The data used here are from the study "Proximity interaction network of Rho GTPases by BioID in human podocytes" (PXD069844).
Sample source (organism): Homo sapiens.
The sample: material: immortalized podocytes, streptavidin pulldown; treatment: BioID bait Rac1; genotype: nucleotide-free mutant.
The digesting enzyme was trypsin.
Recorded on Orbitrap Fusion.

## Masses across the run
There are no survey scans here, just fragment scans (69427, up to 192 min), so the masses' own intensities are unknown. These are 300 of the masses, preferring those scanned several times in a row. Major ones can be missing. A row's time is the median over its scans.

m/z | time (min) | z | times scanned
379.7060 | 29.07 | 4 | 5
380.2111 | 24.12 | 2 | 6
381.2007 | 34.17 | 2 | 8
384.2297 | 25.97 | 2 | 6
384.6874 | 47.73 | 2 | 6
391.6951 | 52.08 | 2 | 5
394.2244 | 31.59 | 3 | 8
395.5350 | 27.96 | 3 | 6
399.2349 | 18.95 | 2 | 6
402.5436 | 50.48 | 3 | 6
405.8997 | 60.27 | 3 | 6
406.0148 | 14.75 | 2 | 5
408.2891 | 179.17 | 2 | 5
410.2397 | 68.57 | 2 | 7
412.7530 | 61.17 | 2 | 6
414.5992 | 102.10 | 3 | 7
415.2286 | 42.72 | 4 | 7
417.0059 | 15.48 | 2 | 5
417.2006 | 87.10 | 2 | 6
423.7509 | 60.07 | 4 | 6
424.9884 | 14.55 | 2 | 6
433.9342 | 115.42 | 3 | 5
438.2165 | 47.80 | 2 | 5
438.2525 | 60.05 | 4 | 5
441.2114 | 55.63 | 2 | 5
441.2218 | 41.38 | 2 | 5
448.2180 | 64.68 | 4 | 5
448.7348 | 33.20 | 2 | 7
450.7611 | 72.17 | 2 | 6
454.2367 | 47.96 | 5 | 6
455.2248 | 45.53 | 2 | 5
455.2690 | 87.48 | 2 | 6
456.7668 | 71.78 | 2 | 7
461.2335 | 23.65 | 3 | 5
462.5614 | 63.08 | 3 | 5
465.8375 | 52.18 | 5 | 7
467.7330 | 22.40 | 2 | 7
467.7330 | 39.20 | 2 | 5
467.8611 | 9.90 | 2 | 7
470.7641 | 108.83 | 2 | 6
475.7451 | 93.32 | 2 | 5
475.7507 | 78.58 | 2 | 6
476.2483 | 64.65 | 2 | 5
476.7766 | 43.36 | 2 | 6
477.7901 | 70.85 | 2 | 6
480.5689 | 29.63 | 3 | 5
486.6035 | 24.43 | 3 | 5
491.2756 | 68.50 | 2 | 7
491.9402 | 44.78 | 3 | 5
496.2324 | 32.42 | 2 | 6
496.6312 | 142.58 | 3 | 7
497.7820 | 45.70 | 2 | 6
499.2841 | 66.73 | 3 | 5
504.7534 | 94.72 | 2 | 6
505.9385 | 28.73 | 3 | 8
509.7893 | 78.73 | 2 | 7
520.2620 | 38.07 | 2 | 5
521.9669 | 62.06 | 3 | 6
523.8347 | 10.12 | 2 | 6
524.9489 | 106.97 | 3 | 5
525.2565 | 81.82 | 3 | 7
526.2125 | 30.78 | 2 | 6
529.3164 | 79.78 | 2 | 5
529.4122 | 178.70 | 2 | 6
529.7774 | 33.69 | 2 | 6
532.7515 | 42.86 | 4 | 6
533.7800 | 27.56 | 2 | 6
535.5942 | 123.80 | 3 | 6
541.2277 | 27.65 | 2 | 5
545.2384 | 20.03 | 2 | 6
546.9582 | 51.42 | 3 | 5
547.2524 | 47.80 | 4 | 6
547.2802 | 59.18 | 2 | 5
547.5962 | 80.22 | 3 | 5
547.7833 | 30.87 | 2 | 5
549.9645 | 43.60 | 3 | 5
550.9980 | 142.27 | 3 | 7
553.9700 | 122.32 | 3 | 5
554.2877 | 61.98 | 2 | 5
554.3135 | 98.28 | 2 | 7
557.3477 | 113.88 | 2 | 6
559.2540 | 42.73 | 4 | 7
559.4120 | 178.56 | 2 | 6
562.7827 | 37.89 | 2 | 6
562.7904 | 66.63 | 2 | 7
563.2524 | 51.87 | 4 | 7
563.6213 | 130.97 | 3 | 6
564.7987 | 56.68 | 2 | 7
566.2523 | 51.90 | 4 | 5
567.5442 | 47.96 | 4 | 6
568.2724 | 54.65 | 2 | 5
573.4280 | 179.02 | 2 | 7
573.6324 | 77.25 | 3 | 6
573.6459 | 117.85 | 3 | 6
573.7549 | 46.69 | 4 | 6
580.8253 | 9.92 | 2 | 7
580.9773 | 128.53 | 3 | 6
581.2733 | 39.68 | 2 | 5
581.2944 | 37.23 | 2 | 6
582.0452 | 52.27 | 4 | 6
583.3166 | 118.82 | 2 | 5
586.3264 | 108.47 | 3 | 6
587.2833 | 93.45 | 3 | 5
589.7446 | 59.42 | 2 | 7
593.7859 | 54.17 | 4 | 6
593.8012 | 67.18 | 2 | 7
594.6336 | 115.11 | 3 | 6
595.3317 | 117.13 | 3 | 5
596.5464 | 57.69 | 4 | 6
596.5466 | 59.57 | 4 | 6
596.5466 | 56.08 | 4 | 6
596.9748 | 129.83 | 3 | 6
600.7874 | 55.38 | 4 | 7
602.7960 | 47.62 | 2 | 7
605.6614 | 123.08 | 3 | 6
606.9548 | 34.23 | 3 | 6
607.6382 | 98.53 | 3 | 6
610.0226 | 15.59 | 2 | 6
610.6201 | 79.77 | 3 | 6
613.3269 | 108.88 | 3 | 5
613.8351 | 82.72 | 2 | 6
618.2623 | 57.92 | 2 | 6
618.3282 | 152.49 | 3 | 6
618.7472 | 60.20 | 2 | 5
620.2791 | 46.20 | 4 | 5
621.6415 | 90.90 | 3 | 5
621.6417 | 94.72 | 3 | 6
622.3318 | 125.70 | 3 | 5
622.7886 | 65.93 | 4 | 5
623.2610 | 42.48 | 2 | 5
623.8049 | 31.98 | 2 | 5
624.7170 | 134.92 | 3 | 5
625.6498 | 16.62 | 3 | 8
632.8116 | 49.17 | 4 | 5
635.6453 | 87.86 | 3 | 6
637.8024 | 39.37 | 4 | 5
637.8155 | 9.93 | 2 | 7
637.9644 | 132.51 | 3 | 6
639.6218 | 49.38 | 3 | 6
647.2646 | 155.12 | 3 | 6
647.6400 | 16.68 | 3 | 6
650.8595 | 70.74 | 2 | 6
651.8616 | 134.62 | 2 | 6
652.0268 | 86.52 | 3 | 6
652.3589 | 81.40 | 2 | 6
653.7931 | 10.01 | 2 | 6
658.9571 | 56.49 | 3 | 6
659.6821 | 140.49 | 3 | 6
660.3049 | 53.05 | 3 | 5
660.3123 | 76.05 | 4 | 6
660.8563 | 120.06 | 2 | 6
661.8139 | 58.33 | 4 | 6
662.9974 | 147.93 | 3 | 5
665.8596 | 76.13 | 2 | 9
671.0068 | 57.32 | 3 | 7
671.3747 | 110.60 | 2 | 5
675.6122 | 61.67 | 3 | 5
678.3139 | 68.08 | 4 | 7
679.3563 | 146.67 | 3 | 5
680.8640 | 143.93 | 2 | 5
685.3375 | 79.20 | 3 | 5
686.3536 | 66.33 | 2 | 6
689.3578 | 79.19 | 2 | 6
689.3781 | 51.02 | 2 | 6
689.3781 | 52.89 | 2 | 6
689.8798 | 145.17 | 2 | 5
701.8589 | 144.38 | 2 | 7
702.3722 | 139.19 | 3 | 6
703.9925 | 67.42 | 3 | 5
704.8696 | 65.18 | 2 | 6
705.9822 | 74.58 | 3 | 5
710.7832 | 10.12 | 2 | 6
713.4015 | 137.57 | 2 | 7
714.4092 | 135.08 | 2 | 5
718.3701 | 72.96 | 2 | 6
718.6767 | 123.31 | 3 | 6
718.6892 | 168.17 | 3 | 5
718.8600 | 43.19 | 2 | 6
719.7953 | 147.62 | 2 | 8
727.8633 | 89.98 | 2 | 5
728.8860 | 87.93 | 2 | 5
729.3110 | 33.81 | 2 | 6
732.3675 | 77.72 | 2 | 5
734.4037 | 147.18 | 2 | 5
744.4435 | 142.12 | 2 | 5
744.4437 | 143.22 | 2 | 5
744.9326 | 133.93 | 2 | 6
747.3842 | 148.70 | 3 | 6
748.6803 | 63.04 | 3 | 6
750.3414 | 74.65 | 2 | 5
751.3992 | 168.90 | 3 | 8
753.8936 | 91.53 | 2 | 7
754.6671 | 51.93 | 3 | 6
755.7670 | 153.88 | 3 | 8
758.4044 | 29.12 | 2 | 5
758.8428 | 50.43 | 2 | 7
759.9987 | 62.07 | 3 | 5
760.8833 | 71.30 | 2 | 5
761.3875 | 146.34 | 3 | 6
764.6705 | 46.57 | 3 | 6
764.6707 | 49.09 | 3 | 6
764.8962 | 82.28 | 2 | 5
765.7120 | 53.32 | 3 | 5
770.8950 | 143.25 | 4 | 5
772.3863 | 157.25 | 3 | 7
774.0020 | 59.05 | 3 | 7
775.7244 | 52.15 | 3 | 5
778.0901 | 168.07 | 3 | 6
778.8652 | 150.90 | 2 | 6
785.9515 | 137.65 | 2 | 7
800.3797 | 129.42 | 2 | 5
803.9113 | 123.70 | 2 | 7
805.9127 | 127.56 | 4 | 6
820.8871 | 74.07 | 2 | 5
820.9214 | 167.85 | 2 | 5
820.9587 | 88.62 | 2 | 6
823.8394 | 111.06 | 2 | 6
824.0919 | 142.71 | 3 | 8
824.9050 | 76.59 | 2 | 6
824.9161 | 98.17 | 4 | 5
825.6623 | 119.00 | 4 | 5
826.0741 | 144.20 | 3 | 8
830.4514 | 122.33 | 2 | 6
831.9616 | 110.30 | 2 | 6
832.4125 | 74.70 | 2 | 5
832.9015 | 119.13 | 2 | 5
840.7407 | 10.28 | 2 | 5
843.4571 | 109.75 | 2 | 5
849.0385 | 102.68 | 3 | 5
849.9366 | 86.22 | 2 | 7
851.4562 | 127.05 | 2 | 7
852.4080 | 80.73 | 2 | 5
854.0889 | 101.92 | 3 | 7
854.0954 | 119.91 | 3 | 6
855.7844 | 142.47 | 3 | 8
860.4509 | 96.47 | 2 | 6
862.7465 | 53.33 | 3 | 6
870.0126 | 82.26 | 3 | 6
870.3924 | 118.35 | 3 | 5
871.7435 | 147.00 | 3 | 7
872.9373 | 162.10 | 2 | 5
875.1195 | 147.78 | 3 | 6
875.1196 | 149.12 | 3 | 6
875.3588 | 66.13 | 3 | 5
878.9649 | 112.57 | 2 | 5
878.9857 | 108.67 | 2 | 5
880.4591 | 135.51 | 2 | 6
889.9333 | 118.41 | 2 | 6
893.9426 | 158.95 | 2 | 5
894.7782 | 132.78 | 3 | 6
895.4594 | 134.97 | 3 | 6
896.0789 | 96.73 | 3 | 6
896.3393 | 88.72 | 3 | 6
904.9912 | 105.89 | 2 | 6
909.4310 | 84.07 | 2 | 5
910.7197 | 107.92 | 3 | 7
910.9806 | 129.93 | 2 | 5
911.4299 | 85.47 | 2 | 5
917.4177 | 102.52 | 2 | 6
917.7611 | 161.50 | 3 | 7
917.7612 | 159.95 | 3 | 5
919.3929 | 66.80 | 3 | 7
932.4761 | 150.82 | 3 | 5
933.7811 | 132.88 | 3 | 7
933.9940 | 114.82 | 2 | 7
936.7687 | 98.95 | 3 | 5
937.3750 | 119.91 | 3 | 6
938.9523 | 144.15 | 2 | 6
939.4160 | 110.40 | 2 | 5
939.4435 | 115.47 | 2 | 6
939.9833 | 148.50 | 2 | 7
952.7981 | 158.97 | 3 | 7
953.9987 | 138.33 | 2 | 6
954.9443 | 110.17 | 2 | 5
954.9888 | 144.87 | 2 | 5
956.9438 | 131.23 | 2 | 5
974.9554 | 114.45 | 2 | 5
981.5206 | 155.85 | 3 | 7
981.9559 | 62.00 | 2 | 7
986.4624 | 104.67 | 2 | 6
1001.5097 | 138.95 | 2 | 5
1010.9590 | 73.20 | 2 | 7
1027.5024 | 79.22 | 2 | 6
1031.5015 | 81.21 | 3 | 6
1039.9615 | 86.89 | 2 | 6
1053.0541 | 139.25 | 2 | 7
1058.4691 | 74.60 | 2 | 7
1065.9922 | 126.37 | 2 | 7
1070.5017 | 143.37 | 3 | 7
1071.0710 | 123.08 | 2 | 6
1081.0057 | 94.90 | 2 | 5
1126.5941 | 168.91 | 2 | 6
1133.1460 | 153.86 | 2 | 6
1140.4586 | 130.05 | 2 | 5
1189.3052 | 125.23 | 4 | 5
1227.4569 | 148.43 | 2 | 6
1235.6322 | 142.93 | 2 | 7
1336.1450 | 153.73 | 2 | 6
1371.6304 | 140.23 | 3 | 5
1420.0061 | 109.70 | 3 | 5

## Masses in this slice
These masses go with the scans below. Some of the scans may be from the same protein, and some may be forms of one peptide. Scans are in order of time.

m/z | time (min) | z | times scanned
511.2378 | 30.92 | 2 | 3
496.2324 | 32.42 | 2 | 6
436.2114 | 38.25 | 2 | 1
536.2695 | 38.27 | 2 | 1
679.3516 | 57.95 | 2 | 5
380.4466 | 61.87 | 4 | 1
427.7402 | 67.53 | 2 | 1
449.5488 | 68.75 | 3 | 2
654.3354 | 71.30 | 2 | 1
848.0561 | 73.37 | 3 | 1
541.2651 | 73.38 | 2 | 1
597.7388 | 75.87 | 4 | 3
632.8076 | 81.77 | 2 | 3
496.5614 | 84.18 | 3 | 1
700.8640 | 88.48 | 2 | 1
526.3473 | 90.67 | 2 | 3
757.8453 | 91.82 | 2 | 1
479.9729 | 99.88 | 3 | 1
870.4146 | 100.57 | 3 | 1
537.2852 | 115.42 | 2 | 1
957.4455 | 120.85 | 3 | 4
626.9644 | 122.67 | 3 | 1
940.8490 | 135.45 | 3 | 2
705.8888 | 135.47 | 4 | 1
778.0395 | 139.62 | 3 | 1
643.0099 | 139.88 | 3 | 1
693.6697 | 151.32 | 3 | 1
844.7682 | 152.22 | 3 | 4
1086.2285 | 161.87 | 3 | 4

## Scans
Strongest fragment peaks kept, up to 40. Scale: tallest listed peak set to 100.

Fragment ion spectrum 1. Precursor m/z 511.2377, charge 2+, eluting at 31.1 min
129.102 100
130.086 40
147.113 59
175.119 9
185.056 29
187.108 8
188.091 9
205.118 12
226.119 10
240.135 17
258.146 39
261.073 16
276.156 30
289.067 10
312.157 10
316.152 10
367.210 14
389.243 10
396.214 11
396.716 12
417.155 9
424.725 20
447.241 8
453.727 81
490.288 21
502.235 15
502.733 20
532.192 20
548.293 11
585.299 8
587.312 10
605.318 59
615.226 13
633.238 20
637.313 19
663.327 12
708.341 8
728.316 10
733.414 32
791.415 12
Annotated peaks: 147.11 [y1 +K], 276.16 [y2 +E], 389.24 [y3 +I], 490.29 [y4 +T], 605.32 [y5 +D], 791.42 [y6 +K[Carboxymethyl]], 396.21 [y6^2+], 453.73 [y7^2+ +D], 417.16 [b3 +DDK[Carboxymethyl]], 532.19 [b4 +D], 633.24 [b5 +T], 129.10 [y1-H2O], 130.09 [y1-NH3], 258.15 [y2-H2O], 587.31 [y5-H2O], 615.23 [b5-H2O], 728.32 [b6-H2O], 502.24 [precursor-H2O^2+], 502.73 [precursor-NH3^2+]
Sequences that fit:
  DDK[Carboxymethyl]DTIEK (20%)
  [Carboxymethyl]-DDKDTIEK (10%)
Same sequence; the site is what is uncertain.
Source protein: Ras-related C3 botulinum toxin substrate 1 (RAC1, P63000) (or a close relative), if the peptide is right

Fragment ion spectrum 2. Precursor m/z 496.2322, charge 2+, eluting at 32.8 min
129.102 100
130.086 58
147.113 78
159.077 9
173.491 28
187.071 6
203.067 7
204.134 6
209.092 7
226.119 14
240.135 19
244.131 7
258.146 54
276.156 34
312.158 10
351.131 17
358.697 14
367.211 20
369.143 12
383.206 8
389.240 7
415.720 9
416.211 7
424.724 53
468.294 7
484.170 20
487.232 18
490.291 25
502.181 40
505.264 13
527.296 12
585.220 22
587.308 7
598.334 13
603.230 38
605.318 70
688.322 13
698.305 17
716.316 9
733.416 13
Annotated peaks: 147.11 [y1 +K], 276.16 [y2 +E], 389.24 [y3 +I], 490.29 [y4 +T], 605.32 [y5 +D], 733.42 [y6 +K], 367.21 [y6^2+], 424.72 [y7^2+ +D], 502.18 [b4], 603.23 [b5 +T], 716.32 [b6 +I], 129.10 [y1-H2O], 130.09 [y1-NH3], 258.15 [y2-H2O], 587.31 [y5-H2O], 358.70 [y6-NH3^2+], 415.72 [y7-H2O^2+], 416.21 [y7-NH3^2+], 369.14 [b3-H2O], 484.17 [b4-H2O], 585.22 [b5-H2O], 698.31 [b6-H2O], 688.32 [a6], 487.23 [precursor-H2O^2+], 244.13 [int DK]
Sequences that fit:
  [Formyl]-DDKDTIEK (90%)
Source protein: Ras-related C3 botulinum toxin substrate 1 (RAC1, P63000) (or a close relative)

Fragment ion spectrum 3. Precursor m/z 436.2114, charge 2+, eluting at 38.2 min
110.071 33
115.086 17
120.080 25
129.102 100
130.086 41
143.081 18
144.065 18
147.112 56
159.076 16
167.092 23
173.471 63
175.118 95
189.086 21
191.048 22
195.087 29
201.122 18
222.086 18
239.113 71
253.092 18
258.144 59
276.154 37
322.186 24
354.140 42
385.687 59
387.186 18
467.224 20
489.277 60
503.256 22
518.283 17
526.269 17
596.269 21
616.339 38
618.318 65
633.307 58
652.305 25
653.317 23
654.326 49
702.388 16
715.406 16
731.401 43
Annotated peaks: 147.11 [y1 +K], 276.15 [y2 +E], 518.28 [y4 +IE], 633.31 [y5 +D], 385.69 [y6^2+ +H], 239.11 [b2 +TH], 354.14 [b3 +D], 467.22 [b4 +I], 596.27 [b5 +E], 129.10 [y1-H2O], 130.09 [y1-NH3], 258.14 [y2-H2O], 387.19 [y3-H2O], 110.07 [imm. H]
Sequences that fit:
  THDIEEK (99%)
Source protein: Septin-9 (SEPTIN9, Q9UHD8)

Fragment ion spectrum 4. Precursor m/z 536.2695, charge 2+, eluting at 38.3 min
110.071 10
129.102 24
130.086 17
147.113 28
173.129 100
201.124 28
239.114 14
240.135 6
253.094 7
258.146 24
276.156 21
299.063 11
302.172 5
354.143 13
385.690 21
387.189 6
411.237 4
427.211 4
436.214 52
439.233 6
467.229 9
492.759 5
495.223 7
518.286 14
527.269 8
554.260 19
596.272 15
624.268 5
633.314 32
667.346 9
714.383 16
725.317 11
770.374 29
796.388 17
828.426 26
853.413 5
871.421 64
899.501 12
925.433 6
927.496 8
Relative to scan 3, the neutral mass is about 200.12 Da heavier. Shared peaks include that scan's y1, y2, y4, y5 and y6^2+. Moved by the same mass: that scan's b2 to 439.23 (b4 here), b3 to 554.26 (b5 here), b4 to 667.35 (b6 here), b5 to 796.39 (b7 here).
Annotated peaks: 147.11 [y1 +K], 276.16 [y2 +E], 518.29 [y4 +IE], 633.31 [y5 +D], 770.37 [y6 +H], 385.69 [y6^2+], 871.42 [y7 +T], 436.21 [y7^2+], 492.76 [y8^2+ +I], 201.12 [b2 +SI], 302.17 [b3 +T], 439.23 [b4 +H], 554.26 [b5 +D], 667.35 [b6 +I], 796.39 [b7 +E], 925.43 [b8 +E], 129.10 [y1-H2O], 130.09 [y1-NH3], 258.15 [y2-H2O], 387.19 [y3-H2O], 853.41 [y7-H2O], 427.21 [y7-H2O^2+], 173.13 [a2], 411.24 [a4], 527.27 [precursor-H2O^2+], 239.11 [int TH], 253.09 [int HD], 354.14 [int THD], 467.23 [int ITHD], 495.22 [int HDIE], 110.07 [imm. H]
Sequences that fit:
  SITHDIEEK (99%)
Source protein: Septin-9 (SEPTIN9, Q9UHD8)

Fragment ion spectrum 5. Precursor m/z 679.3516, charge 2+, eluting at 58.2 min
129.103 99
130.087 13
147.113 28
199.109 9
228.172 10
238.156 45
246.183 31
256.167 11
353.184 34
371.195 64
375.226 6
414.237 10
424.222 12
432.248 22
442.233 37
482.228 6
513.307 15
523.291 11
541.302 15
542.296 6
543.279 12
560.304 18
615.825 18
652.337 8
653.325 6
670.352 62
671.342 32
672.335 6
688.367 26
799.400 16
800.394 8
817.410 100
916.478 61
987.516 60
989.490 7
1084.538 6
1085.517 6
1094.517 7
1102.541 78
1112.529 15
Annotated peaks: none made
Sequences that fit: no reliable match

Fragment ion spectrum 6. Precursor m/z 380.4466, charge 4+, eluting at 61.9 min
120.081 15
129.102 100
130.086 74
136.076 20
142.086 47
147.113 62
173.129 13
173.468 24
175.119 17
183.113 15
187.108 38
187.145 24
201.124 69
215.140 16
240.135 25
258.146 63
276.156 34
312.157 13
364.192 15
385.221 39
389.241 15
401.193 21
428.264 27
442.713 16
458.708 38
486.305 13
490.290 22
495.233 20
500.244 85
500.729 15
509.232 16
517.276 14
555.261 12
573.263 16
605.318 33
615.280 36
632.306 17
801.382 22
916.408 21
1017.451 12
Annotated peaks: 147.11 [y1 +K], 276.16 [y2 +E], 389.24 [y3 +I], 490.29 [y4 +T], 605.32 [y5 +D], 129.10 [y1-H2O], 130.09 [y1-NH3], 258.15 [y2-H2O], 201.12 [a2], 385.22 [int DLR], 573.26 [int RDDK[Carboxymethyl]]
Sequences that fit:
  LDLRDDK[Carboxymethyl]DTIEK (35%)
Source protein: Ras-related C3 botulinum toxin substrate 1 (RAC1, P63000) (or a close relative), if the peptide is right

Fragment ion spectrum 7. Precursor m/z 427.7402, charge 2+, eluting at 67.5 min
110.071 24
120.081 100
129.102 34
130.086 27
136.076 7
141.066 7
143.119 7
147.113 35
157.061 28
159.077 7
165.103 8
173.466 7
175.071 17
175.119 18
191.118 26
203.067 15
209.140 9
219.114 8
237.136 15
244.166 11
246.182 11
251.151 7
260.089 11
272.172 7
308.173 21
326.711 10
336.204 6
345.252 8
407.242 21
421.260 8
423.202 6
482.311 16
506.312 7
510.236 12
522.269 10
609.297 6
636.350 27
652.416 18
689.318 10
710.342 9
Annotated peaks: 147.11 [y1 +K], 246.18 [y2 +V], 345.25 [y3 +V], 482.31 [y4 +H], 652.42 [y6 +GI], 326.71 [y6^2+], 203.07 [b2 +SD], 260.09 [b3 +G], 510.24 [b5 +IH], 609.30 [b6 +V], 129.10 [y1-H2O], 130.09 [y1-NH3], 175.07 [a2], 308.17 [int GIH], 336.20 [int HVV], 407.24 [int GIHV], 423.20 [int DGIH], 110.07 [imm. H]
Sequences that fit:
  SDGIHVVK (99%)
Source protein: Cytoskeleton-associated protein 4 (CKAP4, Q07065)

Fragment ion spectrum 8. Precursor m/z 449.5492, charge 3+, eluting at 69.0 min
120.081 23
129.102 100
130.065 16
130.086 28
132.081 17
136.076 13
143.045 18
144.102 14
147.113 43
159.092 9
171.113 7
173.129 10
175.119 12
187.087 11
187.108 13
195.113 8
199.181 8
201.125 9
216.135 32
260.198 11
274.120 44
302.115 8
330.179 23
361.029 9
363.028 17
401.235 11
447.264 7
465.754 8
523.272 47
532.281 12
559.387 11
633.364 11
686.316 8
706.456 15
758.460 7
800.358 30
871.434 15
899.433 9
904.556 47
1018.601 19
Annotated peaks: 147.11 [y1 +K], 532.28 [y5], 401.24 [y7^2+ +IR], 465.75 [y8^2+ +E], 523.27 [y9^2+ +D], 302.12 [b2 +DW], 129.10 [y1-H2O], 130.09 [y1-NH3], 274.12 [a2], 159.09 [imm. W]
Sequences that fit:
  DWDEIRGDNVK (99%)
Source protein: Tyrosine-protein kinase Yes (YES1, P07947)

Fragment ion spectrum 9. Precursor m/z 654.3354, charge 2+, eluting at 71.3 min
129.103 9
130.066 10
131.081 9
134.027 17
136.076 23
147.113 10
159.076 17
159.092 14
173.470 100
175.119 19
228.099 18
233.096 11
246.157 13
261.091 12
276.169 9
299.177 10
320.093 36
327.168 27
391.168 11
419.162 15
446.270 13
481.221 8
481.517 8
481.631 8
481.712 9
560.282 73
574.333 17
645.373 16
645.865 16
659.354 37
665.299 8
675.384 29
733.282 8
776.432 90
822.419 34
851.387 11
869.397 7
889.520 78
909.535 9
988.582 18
Annotated peaks: 175.12 [y1 +R], 276.17 [y2 +T], 446.27 [y4 +AV], 574.33 [y5 +Q], 675.38 [y6 +T], 776.43 [y7 +T], 889.52 [y8 +L], 988.58 [y9 +V], 159.08 [b2 +SA], 320.09 [b3 +C[Carboxymethyl]], 419.16 [b4 +V], 131.08 [a2], 391.17 [a4]
Sequences that fit:
  SAC[Carboxymethyl]VLTTQAVTR (99%)
Source protein: Disco-interacting protein 2 homolog A (DIP2A, Q14689)
Likely co-fragmented peptide: NAHSATTWSGQYVGGAEAR (3+, m/z 654.97): 246.16 [y2], 481.22 [b5], 560.28 [y6], 659.35 [y7], 822.42 [y8], 869.40 [b8]

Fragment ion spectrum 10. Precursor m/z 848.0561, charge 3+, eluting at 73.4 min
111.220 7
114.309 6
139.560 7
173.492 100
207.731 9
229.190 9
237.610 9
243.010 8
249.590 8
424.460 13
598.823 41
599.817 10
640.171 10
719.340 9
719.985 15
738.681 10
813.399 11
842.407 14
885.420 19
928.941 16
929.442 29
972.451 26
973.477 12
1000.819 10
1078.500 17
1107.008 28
Annotated peaks: 598.82 [y10^2+], 813.40 [y14^2+], 885.42 [y16^2+ +SG], 928.94 [y17^2+ +S], 972.45 [y18^2+ +S], 1078.50 [y20^2+ +PD], 1107.01 [y21^2+ +G], 929.44 [y17^2+ isotope]
Sequences that fit:
  ESLGPDSSSGGQEDPASQQWARPR (90%)
Source protein: Fibroblast growth factor receptor-like 1 (FGFRL1, Q8N441)

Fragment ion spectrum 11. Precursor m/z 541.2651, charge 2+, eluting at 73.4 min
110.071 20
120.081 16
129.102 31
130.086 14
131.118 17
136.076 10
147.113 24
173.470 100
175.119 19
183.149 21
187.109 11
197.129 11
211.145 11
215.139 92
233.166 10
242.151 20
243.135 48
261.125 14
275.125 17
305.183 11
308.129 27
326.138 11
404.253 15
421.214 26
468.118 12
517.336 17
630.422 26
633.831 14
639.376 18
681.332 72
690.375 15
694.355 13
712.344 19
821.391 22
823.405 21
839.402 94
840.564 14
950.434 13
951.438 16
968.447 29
Annotated peaks: 147.11 [y1 +K], 308.13 [y2 +C[Carboxymethyl]], 421.21 [y3 +L], 681.33 [y5 +PY], 839.40 [y7 +GT], 968.45 [y8 +E], 243.14 [b2 +LE], 129.10 [y1-H2O], 130.09 [y1-NH3], 821.39 [y7-H2O], 950.43 [y8-H2O], 215.14 [a2], 261.13 [int PY], 136.08 [imm. Y]
Sequences that fit:
  LEGTPYLC[Carboxymethyl]K (99%)
Source protein: Disco-interacting protein 2 homolog A (DIP2A, Q14689)

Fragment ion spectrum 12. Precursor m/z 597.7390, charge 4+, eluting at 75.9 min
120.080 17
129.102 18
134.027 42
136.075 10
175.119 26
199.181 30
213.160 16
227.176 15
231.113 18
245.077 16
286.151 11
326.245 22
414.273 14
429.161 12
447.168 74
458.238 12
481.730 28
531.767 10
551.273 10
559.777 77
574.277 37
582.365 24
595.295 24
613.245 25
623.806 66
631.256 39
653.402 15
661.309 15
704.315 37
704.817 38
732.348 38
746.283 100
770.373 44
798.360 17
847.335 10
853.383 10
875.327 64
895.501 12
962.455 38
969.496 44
Annotated peaks: none made
Sequences that fit: unassigned

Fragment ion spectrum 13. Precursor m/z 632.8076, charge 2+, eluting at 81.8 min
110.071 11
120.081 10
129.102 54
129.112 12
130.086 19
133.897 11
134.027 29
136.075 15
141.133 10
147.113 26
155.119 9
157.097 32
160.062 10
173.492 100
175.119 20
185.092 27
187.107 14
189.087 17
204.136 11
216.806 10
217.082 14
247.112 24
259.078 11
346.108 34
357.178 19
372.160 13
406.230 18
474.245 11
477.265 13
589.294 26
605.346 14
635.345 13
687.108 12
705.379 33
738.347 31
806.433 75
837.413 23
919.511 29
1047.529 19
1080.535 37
Annotated peaks: 147.11 [y1 +K], 204.14 [y2 +G], 406.23 [y4 +TT], 705.38 [y7 +ALD], 806.43 [y8 +T], 919.51 [y9 +L], 1080.54 [y10 +C[Carboxymethyl]], 589.29 [y11^2+ +P], 185.09 [b2 +SP], 346.11 [b3 +C[Carboxymethyl]], 129.10 [y1-H2O], 130.09 [y1-NH3], 187.11 [y2-NH3], 157.10 [a2], 189.09 [int DT-CO], 217.08 [int DT], 372.16 [int PC[Carboxymethyl]L]
Sequences that fit:
  SPC[Carboxymethyl]LTALDTTGK (99%)
Source protein: Disco-interacting protein 2 homolog A (DIP2A, Q14689)

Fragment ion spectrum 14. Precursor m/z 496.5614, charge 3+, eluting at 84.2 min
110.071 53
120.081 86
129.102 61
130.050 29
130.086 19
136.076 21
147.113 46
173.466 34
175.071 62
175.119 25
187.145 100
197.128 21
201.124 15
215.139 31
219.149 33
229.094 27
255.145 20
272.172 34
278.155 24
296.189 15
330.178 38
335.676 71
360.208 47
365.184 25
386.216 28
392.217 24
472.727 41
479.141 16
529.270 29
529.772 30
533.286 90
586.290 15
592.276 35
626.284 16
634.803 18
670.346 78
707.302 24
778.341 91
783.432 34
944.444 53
Annotated peaks: 175.12 [y1 +R], 272.17 [y2 +P], 386.22 [y3 +N], 533.29 [y4 +F], 670.35 [y5 +H], 335.68 [y5^2+], 783.43 [y6 +L], 392.22 [y6^2+], 944.44 [y7 +C[Carboxymethyl]], 472.73 [y7^2+], 529.27 [y8^2+ +L], 586.29 [y9^2+ +N], 255.15 [y2-NH3], 634.80 [y10-NH3^2+], 175.07 [a2], 229.09 [int NN], 110.07 [imm. H], 120.08 [imm. F], 529.77 [y8^2+ isotope]
Sequences that fit:
  DSNNLC[Carboxymethyl]LHFNPR (99%)
Source protein: Galectin-1 (LGALS1, P09382)

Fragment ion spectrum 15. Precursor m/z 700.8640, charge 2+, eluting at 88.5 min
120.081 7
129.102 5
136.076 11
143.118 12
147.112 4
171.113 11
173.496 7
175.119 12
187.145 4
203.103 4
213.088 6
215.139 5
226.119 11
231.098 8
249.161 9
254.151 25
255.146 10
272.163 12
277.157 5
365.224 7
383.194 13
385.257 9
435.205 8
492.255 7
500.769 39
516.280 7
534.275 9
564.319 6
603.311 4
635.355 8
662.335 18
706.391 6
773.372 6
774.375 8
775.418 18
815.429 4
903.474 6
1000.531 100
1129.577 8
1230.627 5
Annotated peaks: 175.12 [y1 +R], 435.21 [y3 +VC[Carboxymethyl]], 534.28 [y4 +V], 662.34 [y5 +Q], 775.42 [y6 +I], 903.47 [y7 +Q], 1000.53 [y8 +P], 500.77 [y8^2+], 1129.58 [y9 +E], 1230.63 [y10 +T], 171.11 [b2 +GL], 272.16 [b3 +T], 492.26 [y8-NH3^2+], 254.15 [b3-H2O], 383.19 [b4-H2O], 143.12 [a2], 187.15 [int LT-CO], 203.10 [int TE-CO], 213.09 [int TE-H2O], 215.14 [int LT], 226.12 [int PQ], 231.10 [int TE]
Sequences that fit:
  GLTEPQIQVVC[Carboxymethyl]R (99%)
Source protein: Serine/threonine-protein kinase 10 (STK10, O94804)

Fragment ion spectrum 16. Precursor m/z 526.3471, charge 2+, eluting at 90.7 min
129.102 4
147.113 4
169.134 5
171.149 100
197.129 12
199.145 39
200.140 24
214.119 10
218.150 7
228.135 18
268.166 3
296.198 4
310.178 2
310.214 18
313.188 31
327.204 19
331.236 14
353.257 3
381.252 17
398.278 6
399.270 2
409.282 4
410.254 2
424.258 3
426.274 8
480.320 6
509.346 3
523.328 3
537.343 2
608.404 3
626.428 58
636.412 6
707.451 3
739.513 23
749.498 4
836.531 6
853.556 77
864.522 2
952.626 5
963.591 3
Annotated peaks: 147.11 [y1 +K], 218.15 [y2 +A], 331.24 [y3 +I], 626.43 [y6 +VPV], 739.51 [y7 +I], 853.56 [y8 +N], 952.63 [y9 +V], 199.15 [b2 +VV], 313.19 [b3 +N], 426.27 [b4 +I], 129.10 [y1-H2O], 200.14 [y2-H2O], 836.53 [y8-NH3], 171.15 [a2], 398.28 [a4], 169.13 [int VP-CO], 197.13 [int VP], 214.12 [int VN], 228.14 [int NI], 296.20 [int VPV], 310.21 [int IVP], 327.20 [int VNI], 381.25 [int PVIA], 409.28 [int IVPV], 424.26 [int NIVP]
Sequences that fit:
  VVNIVPVIAK (99%)
Source protein: Septin-9 (SEPTIN9, Q9UHD8)

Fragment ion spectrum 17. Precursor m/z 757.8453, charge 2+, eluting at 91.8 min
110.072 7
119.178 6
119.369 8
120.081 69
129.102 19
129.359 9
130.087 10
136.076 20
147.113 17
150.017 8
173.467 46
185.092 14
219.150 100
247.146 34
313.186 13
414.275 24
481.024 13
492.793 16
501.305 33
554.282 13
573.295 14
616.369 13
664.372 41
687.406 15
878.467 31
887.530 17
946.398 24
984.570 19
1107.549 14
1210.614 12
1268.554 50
Annotated peaks: 147.11 [y1 +K], 414.28 [y4 +GPL], 501.31 [y5 +S], 664.37 [y6 +Y], 878.47 [y8 +DV], 1107.55 [y10 +ND], 1268.55 [y11 +C[Carboxymethyl]], 247.15 [b2 +FV], 129.10 [y1-H2O], 130.09 [y1-NH3], 219.15 [a2], 120.08 [imm. F], 136.08 [imm. Y]
Sequences that fit:
  FVC[Carboxymethyl]NDDVYSGPLK (99%)
Source protein: Cation-independent mannose-6-phosphate receptor (IGF2R, P11717)

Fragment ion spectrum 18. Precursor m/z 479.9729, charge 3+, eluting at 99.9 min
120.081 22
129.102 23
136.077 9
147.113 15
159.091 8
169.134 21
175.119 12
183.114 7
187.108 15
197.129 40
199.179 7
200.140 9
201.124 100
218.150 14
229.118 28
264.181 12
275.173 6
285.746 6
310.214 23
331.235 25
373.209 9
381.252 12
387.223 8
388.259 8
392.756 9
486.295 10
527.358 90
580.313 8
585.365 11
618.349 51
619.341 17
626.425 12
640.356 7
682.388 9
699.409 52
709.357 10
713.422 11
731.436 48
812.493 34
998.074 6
Relative to scan 16, the neutral mass is about 386.22 Da heavier. The peaks in common include scan 16's y1, y2, y3 and y6. Moved by the same mass: that scan's b2 to 585.37 (b5 here), b3 to 699.41 (b6 here), b4 to 812.49 (b7 here).
Annotated peaks: 147.11 [y1 +K], 218.15 [y2 +A], 331.24 [y3 +I], 527.36 [y5 +PV], 264.18 [y5^2+], 626.43 [y6 +V], 201.12 [b2 +LS], 387.22 [b3 +K[Carboxymethyl]], 486.30 [b4 +V], 585.37 [b5 +V], 699.41 [b6 +N], 812.49 [b7 +I], 129.10 [y1-H2O], 200.14 [y2-H2O], 183.11 [b2-H2O], 682.39 [b6-NH3], 169.13 [int VP-CO], 197.13 [int VP], 310.21 [int IVP], 373.21 [int SK[Carboxymethyl]V], 381.25 [int PVIA]
Sequences that fit:
  LSK[Carboxymethyl]VVNIVPVIAK (75%)
Source protein: Septin-9 (SEPTIN9, Q9UHD8), if the peptide is right

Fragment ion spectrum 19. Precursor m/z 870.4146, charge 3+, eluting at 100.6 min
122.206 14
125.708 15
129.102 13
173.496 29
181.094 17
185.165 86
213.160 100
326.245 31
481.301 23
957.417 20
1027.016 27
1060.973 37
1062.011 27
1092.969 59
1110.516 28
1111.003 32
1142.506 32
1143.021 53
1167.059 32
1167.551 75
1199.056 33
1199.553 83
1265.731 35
Annotated peaks: 957.42 [y7], 1092.97 [y18^2+], 1142.51 [y19^2+ +V], 1199.06 [y20^2+ +L], 213.16 [b2 +IV], 326.25 [b3 +L], 1060.97 [y18-CH4SO^2+], 185.17 [a2], 1199.55 [y20^2+ isotope]
Sequences that fit:
  IVLVAEQRPDASEEDSFQWM[Oxidation]SR (60%)
Source protein: Disco-interacting protein 2 homolog A (DIP2A, Q14689), if the peptide is right

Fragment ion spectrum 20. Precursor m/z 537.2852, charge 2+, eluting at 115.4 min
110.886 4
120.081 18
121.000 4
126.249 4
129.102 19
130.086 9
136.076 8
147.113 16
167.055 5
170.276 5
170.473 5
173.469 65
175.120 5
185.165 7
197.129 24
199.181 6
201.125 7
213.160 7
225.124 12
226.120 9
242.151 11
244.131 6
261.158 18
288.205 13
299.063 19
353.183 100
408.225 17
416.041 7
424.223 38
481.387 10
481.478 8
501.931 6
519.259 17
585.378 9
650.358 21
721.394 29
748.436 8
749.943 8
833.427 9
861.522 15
Annotated peaks: 147.11 [y1 +K], 261.16 [y2 +N], 408.23 [y3 +F], 650.36 [y5 +IE], 721.39 [y6 +A], 225.12 [b2 +[Gln->pyro-Glu]-QL], 353.18 [b3 +Q], 424.22 [b4 +A], 129.10 [y1-H2O], 130.09 [y1-NH3], 244.13 [y2-NH3], 519.26 [y4-H2O], 197.13 [a2], 242.15 [int LQ], 120.08 [imm. F]
Sequences that fit:
  [Gln->pyro-Glu]-QLQAIEFNK (99%)
Source protein: Signal recognition particle subunit SRP72 (SRP72, O76094)

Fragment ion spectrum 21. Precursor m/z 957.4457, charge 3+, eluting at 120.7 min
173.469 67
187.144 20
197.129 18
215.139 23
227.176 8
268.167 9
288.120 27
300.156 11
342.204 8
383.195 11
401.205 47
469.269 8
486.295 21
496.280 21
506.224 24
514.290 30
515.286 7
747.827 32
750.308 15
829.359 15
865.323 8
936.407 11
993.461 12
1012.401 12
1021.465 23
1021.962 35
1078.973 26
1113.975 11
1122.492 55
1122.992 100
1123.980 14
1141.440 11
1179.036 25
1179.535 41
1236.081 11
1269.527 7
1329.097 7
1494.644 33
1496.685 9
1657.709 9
Annotated peaks: 506.22 [y4], 865.32 [y7 +DED], 1012.40 [y8 +F], 1141.44 [y9 +E], 1269.53 [y10 +K], 1494.64 [y12 +PQ], 747.83 [y12^2+], 1657.71 [y13 +Y], 829.36 [y13^2+], 936.41 [y15^2+ +DV], 1021.47 [y17^2+ +GI], 1078.97 [y18^2+ +N[Deamidated]], 1122.49 [y19^2+ +S], 1179.04 [y20^2+ +L], 215.14 [b2 +IT], 401.21 [b4 +AD], 514.29 [b5 +L], 1113.98 [y19-NH3^2+], 197.13 [b2-H2O], 268.17 [b3-H2O], 383.20 [b4-H2O], 496.28 [b5-H2O], 187.14 [a2], 486.30 [a5], 227.18 [int LL], 288.12 [int TAD], 300.16 [int ADL], 342.20 [int DLL], 1021.96 [y17^2+ isotope], 1122.99 [y19^2+ isotope], 1179.54 [y20^2+ isotope]
Sequences that fit:
  ITADLLSN[Deamidated]GIDVYPQKEFDEDSEDR (98%)
Source protein: Septin-9 (SEPTIN9, Q9UHD8)

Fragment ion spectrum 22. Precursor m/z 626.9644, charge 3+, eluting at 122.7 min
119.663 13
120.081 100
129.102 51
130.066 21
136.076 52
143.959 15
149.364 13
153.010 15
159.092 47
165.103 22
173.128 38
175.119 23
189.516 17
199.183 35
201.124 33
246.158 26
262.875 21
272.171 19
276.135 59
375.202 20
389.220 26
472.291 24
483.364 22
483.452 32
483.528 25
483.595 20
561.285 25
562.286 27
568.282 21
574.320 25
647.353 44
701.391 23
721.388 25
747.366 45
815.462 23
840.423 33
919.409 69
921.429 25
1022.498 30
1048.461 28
Annotated peaks: 175.12 [y1 +R], 246.16 [y2 +A], 375.20 [y3 +E], 561.29 [y4 +W], 747.37 [y5 +W], 919.41 [y7 +GD], 1048.46 [y8 +E], 276.14 [b2 +FQ], 389.22 [b3 +I], 120.08 [imm. F], 159.09 [imm. W]
Sequences that fit:
  FQIINNTEGDWWEAR (99%)
Source protein: Tyrosine-protein kinase Yes (YES1, P07947)

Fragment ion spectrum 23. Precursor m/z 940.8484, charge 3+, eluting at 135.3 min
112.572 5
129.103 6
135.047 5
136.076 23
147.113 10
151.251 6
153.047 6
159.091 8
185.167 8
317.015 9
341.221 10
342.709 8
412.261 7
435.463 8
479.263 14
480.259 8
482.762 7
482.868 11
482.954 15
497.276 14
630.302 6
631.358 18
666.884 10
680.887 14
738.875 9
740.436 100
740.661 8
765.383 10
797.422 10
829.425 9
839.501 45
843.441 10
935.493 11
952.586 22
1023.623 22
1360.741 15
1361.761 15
Annotated peaks: 147.11 [y1 +K], 740.44 [y7], 839.50 [y8 +V], 952.59 [y9 +L], 1023.62 [y10 +A], 341.22 [b3 +VLQ], 412.26 [b4 +A], 631.36 [b12^2+], 680.89 [b13^2+ +V], 129.10 [y1-H2O], 185.17 [a2], 497.28 [int PANTL], 136.08 [imm. Y]
Sequences that fit:
  VLQAIDSIHQVGVYC[Carboxymethyl]LALVPANTLPK (90%)
Source protein: Disco-interacting protein 2 homolog A (DIP2A, Q14689) (or a close relative)

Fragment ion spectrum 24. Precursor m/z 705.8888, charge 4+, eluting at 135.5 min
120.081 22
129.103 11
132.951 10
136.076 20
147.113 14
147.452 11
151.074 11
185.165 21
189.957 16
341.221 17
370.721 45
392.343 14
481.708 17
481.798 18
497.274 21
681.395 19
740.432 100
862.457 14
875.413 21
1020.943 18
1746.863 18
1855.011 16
Same neutral mass as scan 23, at another charge and at about the same time. Recurring here: scan 23's b3, y1 and y7.
Annotated peaks: 147.11 [y1 +K], 740.43 [y7], 370.72 [y7^2+], 341.22 [b3 +VLQ], 129.10 [y1-H2O], 185.17 [a2], 497.27 [int PANTL], 136.08 [imm. Y]
Sequences that fit:
  VLQAIDSIHQVGVYC[Carboxymethyl]LALVPANTLPK (60%)
Source protein: Disco-interacting protein 2 homolog A (DIP2A, Q14689) (or a close relative), if the peptide is right

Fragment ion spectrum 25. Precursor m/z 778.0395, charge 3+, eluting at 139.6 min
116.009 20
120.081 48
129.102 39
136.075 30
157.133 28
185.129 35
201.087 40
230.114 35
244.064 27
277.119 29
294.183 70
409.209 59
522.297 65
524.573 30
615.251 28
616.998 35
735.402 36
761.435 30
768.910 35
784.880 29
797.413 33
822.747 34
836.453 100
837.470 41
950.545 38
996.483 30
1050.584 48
Annotated peaks: 294.18 [y2 +FK], 409.21 [y3 +D], 522.30 [y4 +L], 735.40 [y6 +NV], 836.45 [y7 +T], 1050.58 [y9 +TL], 185.13 [b2 +AL], 129.10 [y1-H2O], 157.13 [a2], 201.09 [int EA], 230.11 [int TQ], 120.08 [imm. F], 136.08 [imm. Y]
Sequences that fit:
  ALTQAC[Carboxymethyl]GYSEAETLTNVLDFK (90%)
Source protein: Disco-interacting protein 2 homolog A (DIP2A, Q14689)

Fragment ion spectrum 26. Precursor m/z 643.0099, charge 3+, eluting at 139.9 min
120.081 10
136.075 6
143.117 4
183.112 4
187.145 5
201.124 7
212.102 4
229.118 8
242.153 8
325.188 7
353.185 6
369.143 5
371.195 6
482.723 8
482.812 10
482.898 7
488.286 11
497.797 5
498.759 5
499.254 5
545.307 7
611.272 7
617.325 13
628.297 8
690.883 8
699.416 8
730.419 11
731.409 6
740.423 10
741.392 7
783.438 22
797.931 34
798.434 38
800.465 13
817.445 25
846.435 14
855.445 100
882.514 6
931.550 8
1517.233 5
Annotated peaks: 488.29 [y4], 617.33 [y5 +E], 730.42 [y6 +L], 817.45 [y7 +S], 242.15 [b2 +QL], 371.20 [b3 +E], 499.25 [b4 +Q], 628.30 [b5 +E], 741.39 [b6 +L], 353.19 [b3-H2O], 611.27 [b5-NH3]
Sequences that fit:
  QLEQELQQLSLELEAR (99%)
Source protein: Leucine zipper putative tumor suppressor 2 (LZTS2, Q9BRK4)

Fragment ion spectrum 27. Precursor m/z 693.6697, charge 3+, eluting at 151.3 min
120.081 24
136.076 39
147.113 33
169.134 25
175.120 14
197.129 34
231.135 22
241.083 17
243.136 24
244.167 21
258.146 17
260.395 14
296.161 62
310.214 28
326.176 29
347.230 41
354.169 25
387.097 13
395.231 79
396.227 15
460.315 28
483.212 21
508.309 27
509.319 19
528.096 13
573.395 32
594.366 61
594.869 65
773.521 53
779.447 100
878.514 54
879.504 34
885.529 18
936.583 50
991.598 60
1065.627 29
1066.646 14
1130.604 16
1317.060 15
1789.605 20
Annotated peaks: 147.11 [y1 +K], 347.23 [y3 +SI], 460.32 [y4 +L], 573.40 [y5 +L], 773.52 [y7 +SL], 936.58 [y8 +Y], 1065.63 [y9 +E], 241.08 [b2 +[Gln->pyro-Glu]-QE], 354.17 [b3 +I], 483.21 [b4 +E], 326.18 [a3], 136.08 [imm. Y]
Sequences that fit:
  [Gln->pyro-Glu]-QEIEC[Carboxymethyl]QNQEYSLLLSIK (99%)
Source protein: Keratin, type I cytoskeletal 9 (KRT9, P35527) (or a close relative), a common contaminant

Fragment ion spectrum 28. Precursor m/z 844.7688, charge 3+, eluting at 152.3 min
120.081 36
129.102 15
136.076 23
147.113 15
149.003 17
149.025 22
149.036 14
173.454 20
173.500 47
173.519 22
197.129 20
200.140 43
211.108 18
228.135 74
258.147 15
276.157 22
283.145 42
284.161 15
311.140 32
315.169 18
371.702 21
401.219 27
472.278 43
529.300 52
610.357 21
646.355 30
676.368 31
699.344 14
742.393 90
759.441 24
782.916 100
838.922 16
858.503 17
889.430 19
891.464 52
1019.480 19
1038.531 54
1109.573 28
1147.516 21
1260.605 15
Annotated peaks: none made
Sequences that fit: no reliable match

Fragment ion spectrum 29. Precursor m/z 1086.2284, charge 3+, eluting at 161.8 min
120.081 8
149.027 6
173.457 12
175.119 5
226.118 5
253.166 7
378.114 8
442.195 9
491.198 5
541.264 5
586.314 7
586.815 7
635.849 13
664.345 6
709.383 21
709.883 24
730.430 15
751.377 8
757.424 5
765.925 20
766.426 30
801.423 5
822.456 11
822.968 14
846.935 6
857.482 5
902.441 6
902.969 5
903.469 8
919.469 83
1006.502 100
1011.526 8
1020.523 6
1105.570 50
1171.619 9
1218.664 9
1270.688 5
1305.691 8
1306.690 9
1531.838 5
Annotated peaks: 175.12 [y1 +R], 664.35 [y5], 751.38 [y6 +S], 919.47 [y8 +PA], 1006.50 [y9 +S], 1105.57 [y10 +V], 1218.66 [y11 +L], 1305.69 [y12 +S], 730.43 [b6], 1171.62 [b10], 586.31 [b10^2+], 1270.69 [b11 +V], 635.85 [b11^2+], 709.38 [b12^2+ +F], 765.93 [b13^2+ +L], 902.97 [b15^2+ +IC[Carboxymethyl]], 902.44 [y8-NH3], 253.17 [b2-NH3], 226.12 [int PQ], 442.20 [int PQTD], 541.26 [int PQTDV], 120.08 [imm. F], 586.82 [b10^2+ isotope], 709.88 [b12^2+ isotope], 766.43 [b13^2+ isotope], 903.47 [b15^2+ isotope], 1306.69 [y12 isotope]
Sequences that fit:
  LRPLSYPQTDVFLIC[Carboxymethyl]FSLVSPASFENVR (99%)
Source protein: Ras-related C3 botulinum toxin substrate 1 (RAC1, P63000) (or a close relative)

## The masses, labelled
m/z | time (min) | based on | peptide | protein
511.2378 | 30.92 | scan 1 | DDK[Carboxymethyl]DTIEK (only a guess) | RAC1 (or a close relative), if the peptide is right
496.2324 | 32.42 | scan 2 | [Formyl]-DDKDTIEK | RAC1 (or a close relative)
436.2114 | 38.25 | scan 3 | THDIEEK | SEPTIN9
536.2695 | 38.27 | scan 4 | SITHDIEEK | SEPTIN9
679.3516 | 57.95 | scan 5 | unassigned | -
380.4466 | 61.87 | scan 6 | LDLRDDK[Carboxymethyl]DTIEK (only a guess) | RAC1 (or a close relative), if the peptide is right
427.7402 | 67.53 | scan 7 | SDGIHVVK | CKAP4
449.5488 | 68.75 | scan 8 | DWDEIRGDNVK | YES1
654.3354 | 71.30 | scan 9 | SAC[Carboxymethyl]VLTTQAVTR | DIP2A
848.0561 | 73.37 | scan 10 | ESLGPDSSSGGQEDPASQQWARPR | FGFRL1
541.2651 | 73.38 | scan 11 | LEGTPYLC[Carboxymethyl]K | DIP2A
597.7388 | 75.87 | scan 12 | unassigned | -
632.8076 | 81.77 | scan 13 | SPC[Carboxymethyl]LTALDTTGK | DIP2A
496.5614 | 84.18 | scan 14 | DSNNLC[Carboxymethyl]LHFNPR | LGALS1
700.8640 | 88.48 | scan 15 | GLTEPQIQVVC[Carboxymethyl]R | STK10
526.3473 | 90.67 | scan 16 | VVNIVPVIAK | SEPTIN9
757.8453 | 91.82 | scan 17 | FVC[Carboxymethyl]NDDVYSGPLK | IGF2R
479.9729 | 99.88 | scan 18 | LSK[Carboxymethyl]VVNIVPVIAK (uncertain) | SEPTIN9, if the peptide is right
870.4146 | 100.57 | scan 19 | IVLVAEQRPDASEEDSFQWM[Oxidation]SR (uncertain) | DIP2A, if the peptide is right
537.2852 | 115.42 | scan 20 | [Gln->pyro-Glu]-QLQAIEFNK | SRP72
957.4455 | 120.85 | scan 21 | ITADLLSN[Deamidated]GIDVYPQKEFDEDSEDR | SEPTIN9
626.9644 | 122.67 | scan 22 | FQIINNTEGDWWEAR | YES1
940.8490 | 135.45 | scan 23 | VLQAIDSIHQVGVYC[Carboxymethyl]LALVPANTLPK | DIP2A (or a close relative)
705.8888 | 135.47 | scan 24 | VLQAIDSIHQVGVYC[Carboxymethyl]LALVPANTLPK (uncertain) | DIP2A (or a close relative), if the peptide is right
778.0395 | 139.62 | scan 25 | ALTQAC[Carboxymethyl]GYSEAETLTNVLDFK | DIP2A
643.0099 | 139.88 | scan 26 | QLEQELQQLSLELEAR | LZTS2
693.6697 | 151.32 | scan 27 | [Gln->pyro-Glu]-QEIEC[Carboxymethyl]QNQEYSLLLSIK | KRT9 (or a close relative), a contaminant
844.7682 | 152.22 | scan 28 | unassigned | -
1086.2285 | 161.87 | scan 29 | LRPLSYPQTDVFLIC[Carboxymethyl]FSLVSPASFENVR | RAC1 (or a close relative)

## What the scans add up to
- Scans 2 and 29: 2 peptides of Ras-related C3 botulinum toxin substrate 1 (RAC1, P63000). These scans cover residues 67-94 and 121-128 of its 192 residues. Each could also come from a close relative. Scans 1 and 6 may belong here too.
- Scans 3, 4, 16 and 21: 4 peptides of Septin-9 (SEPTIN9, Q9UHD8). These scans cover residues 344-352, 436-445 and 461-485 of its 586 residues. Scan 18 may belong here too.
- Scans 8 and 22: 2 peptides of Tyrosine-protein kinase Yes (YES1, P07947). These scans cover residues 118-132 and 200-210 of its 543 residues.
- Scans 9, 11, 13, 23 and 25: 5 peptides of Disco-interacting protein 2 homolog A (DIP2A, Q14689). These scans cover residues 349-360, 538-558, 733-741, 877-902 and 1096-1107 of its 1571 residues. 1 of the peptides could also come from a close relative. Scans 19 and 24 may belong here too.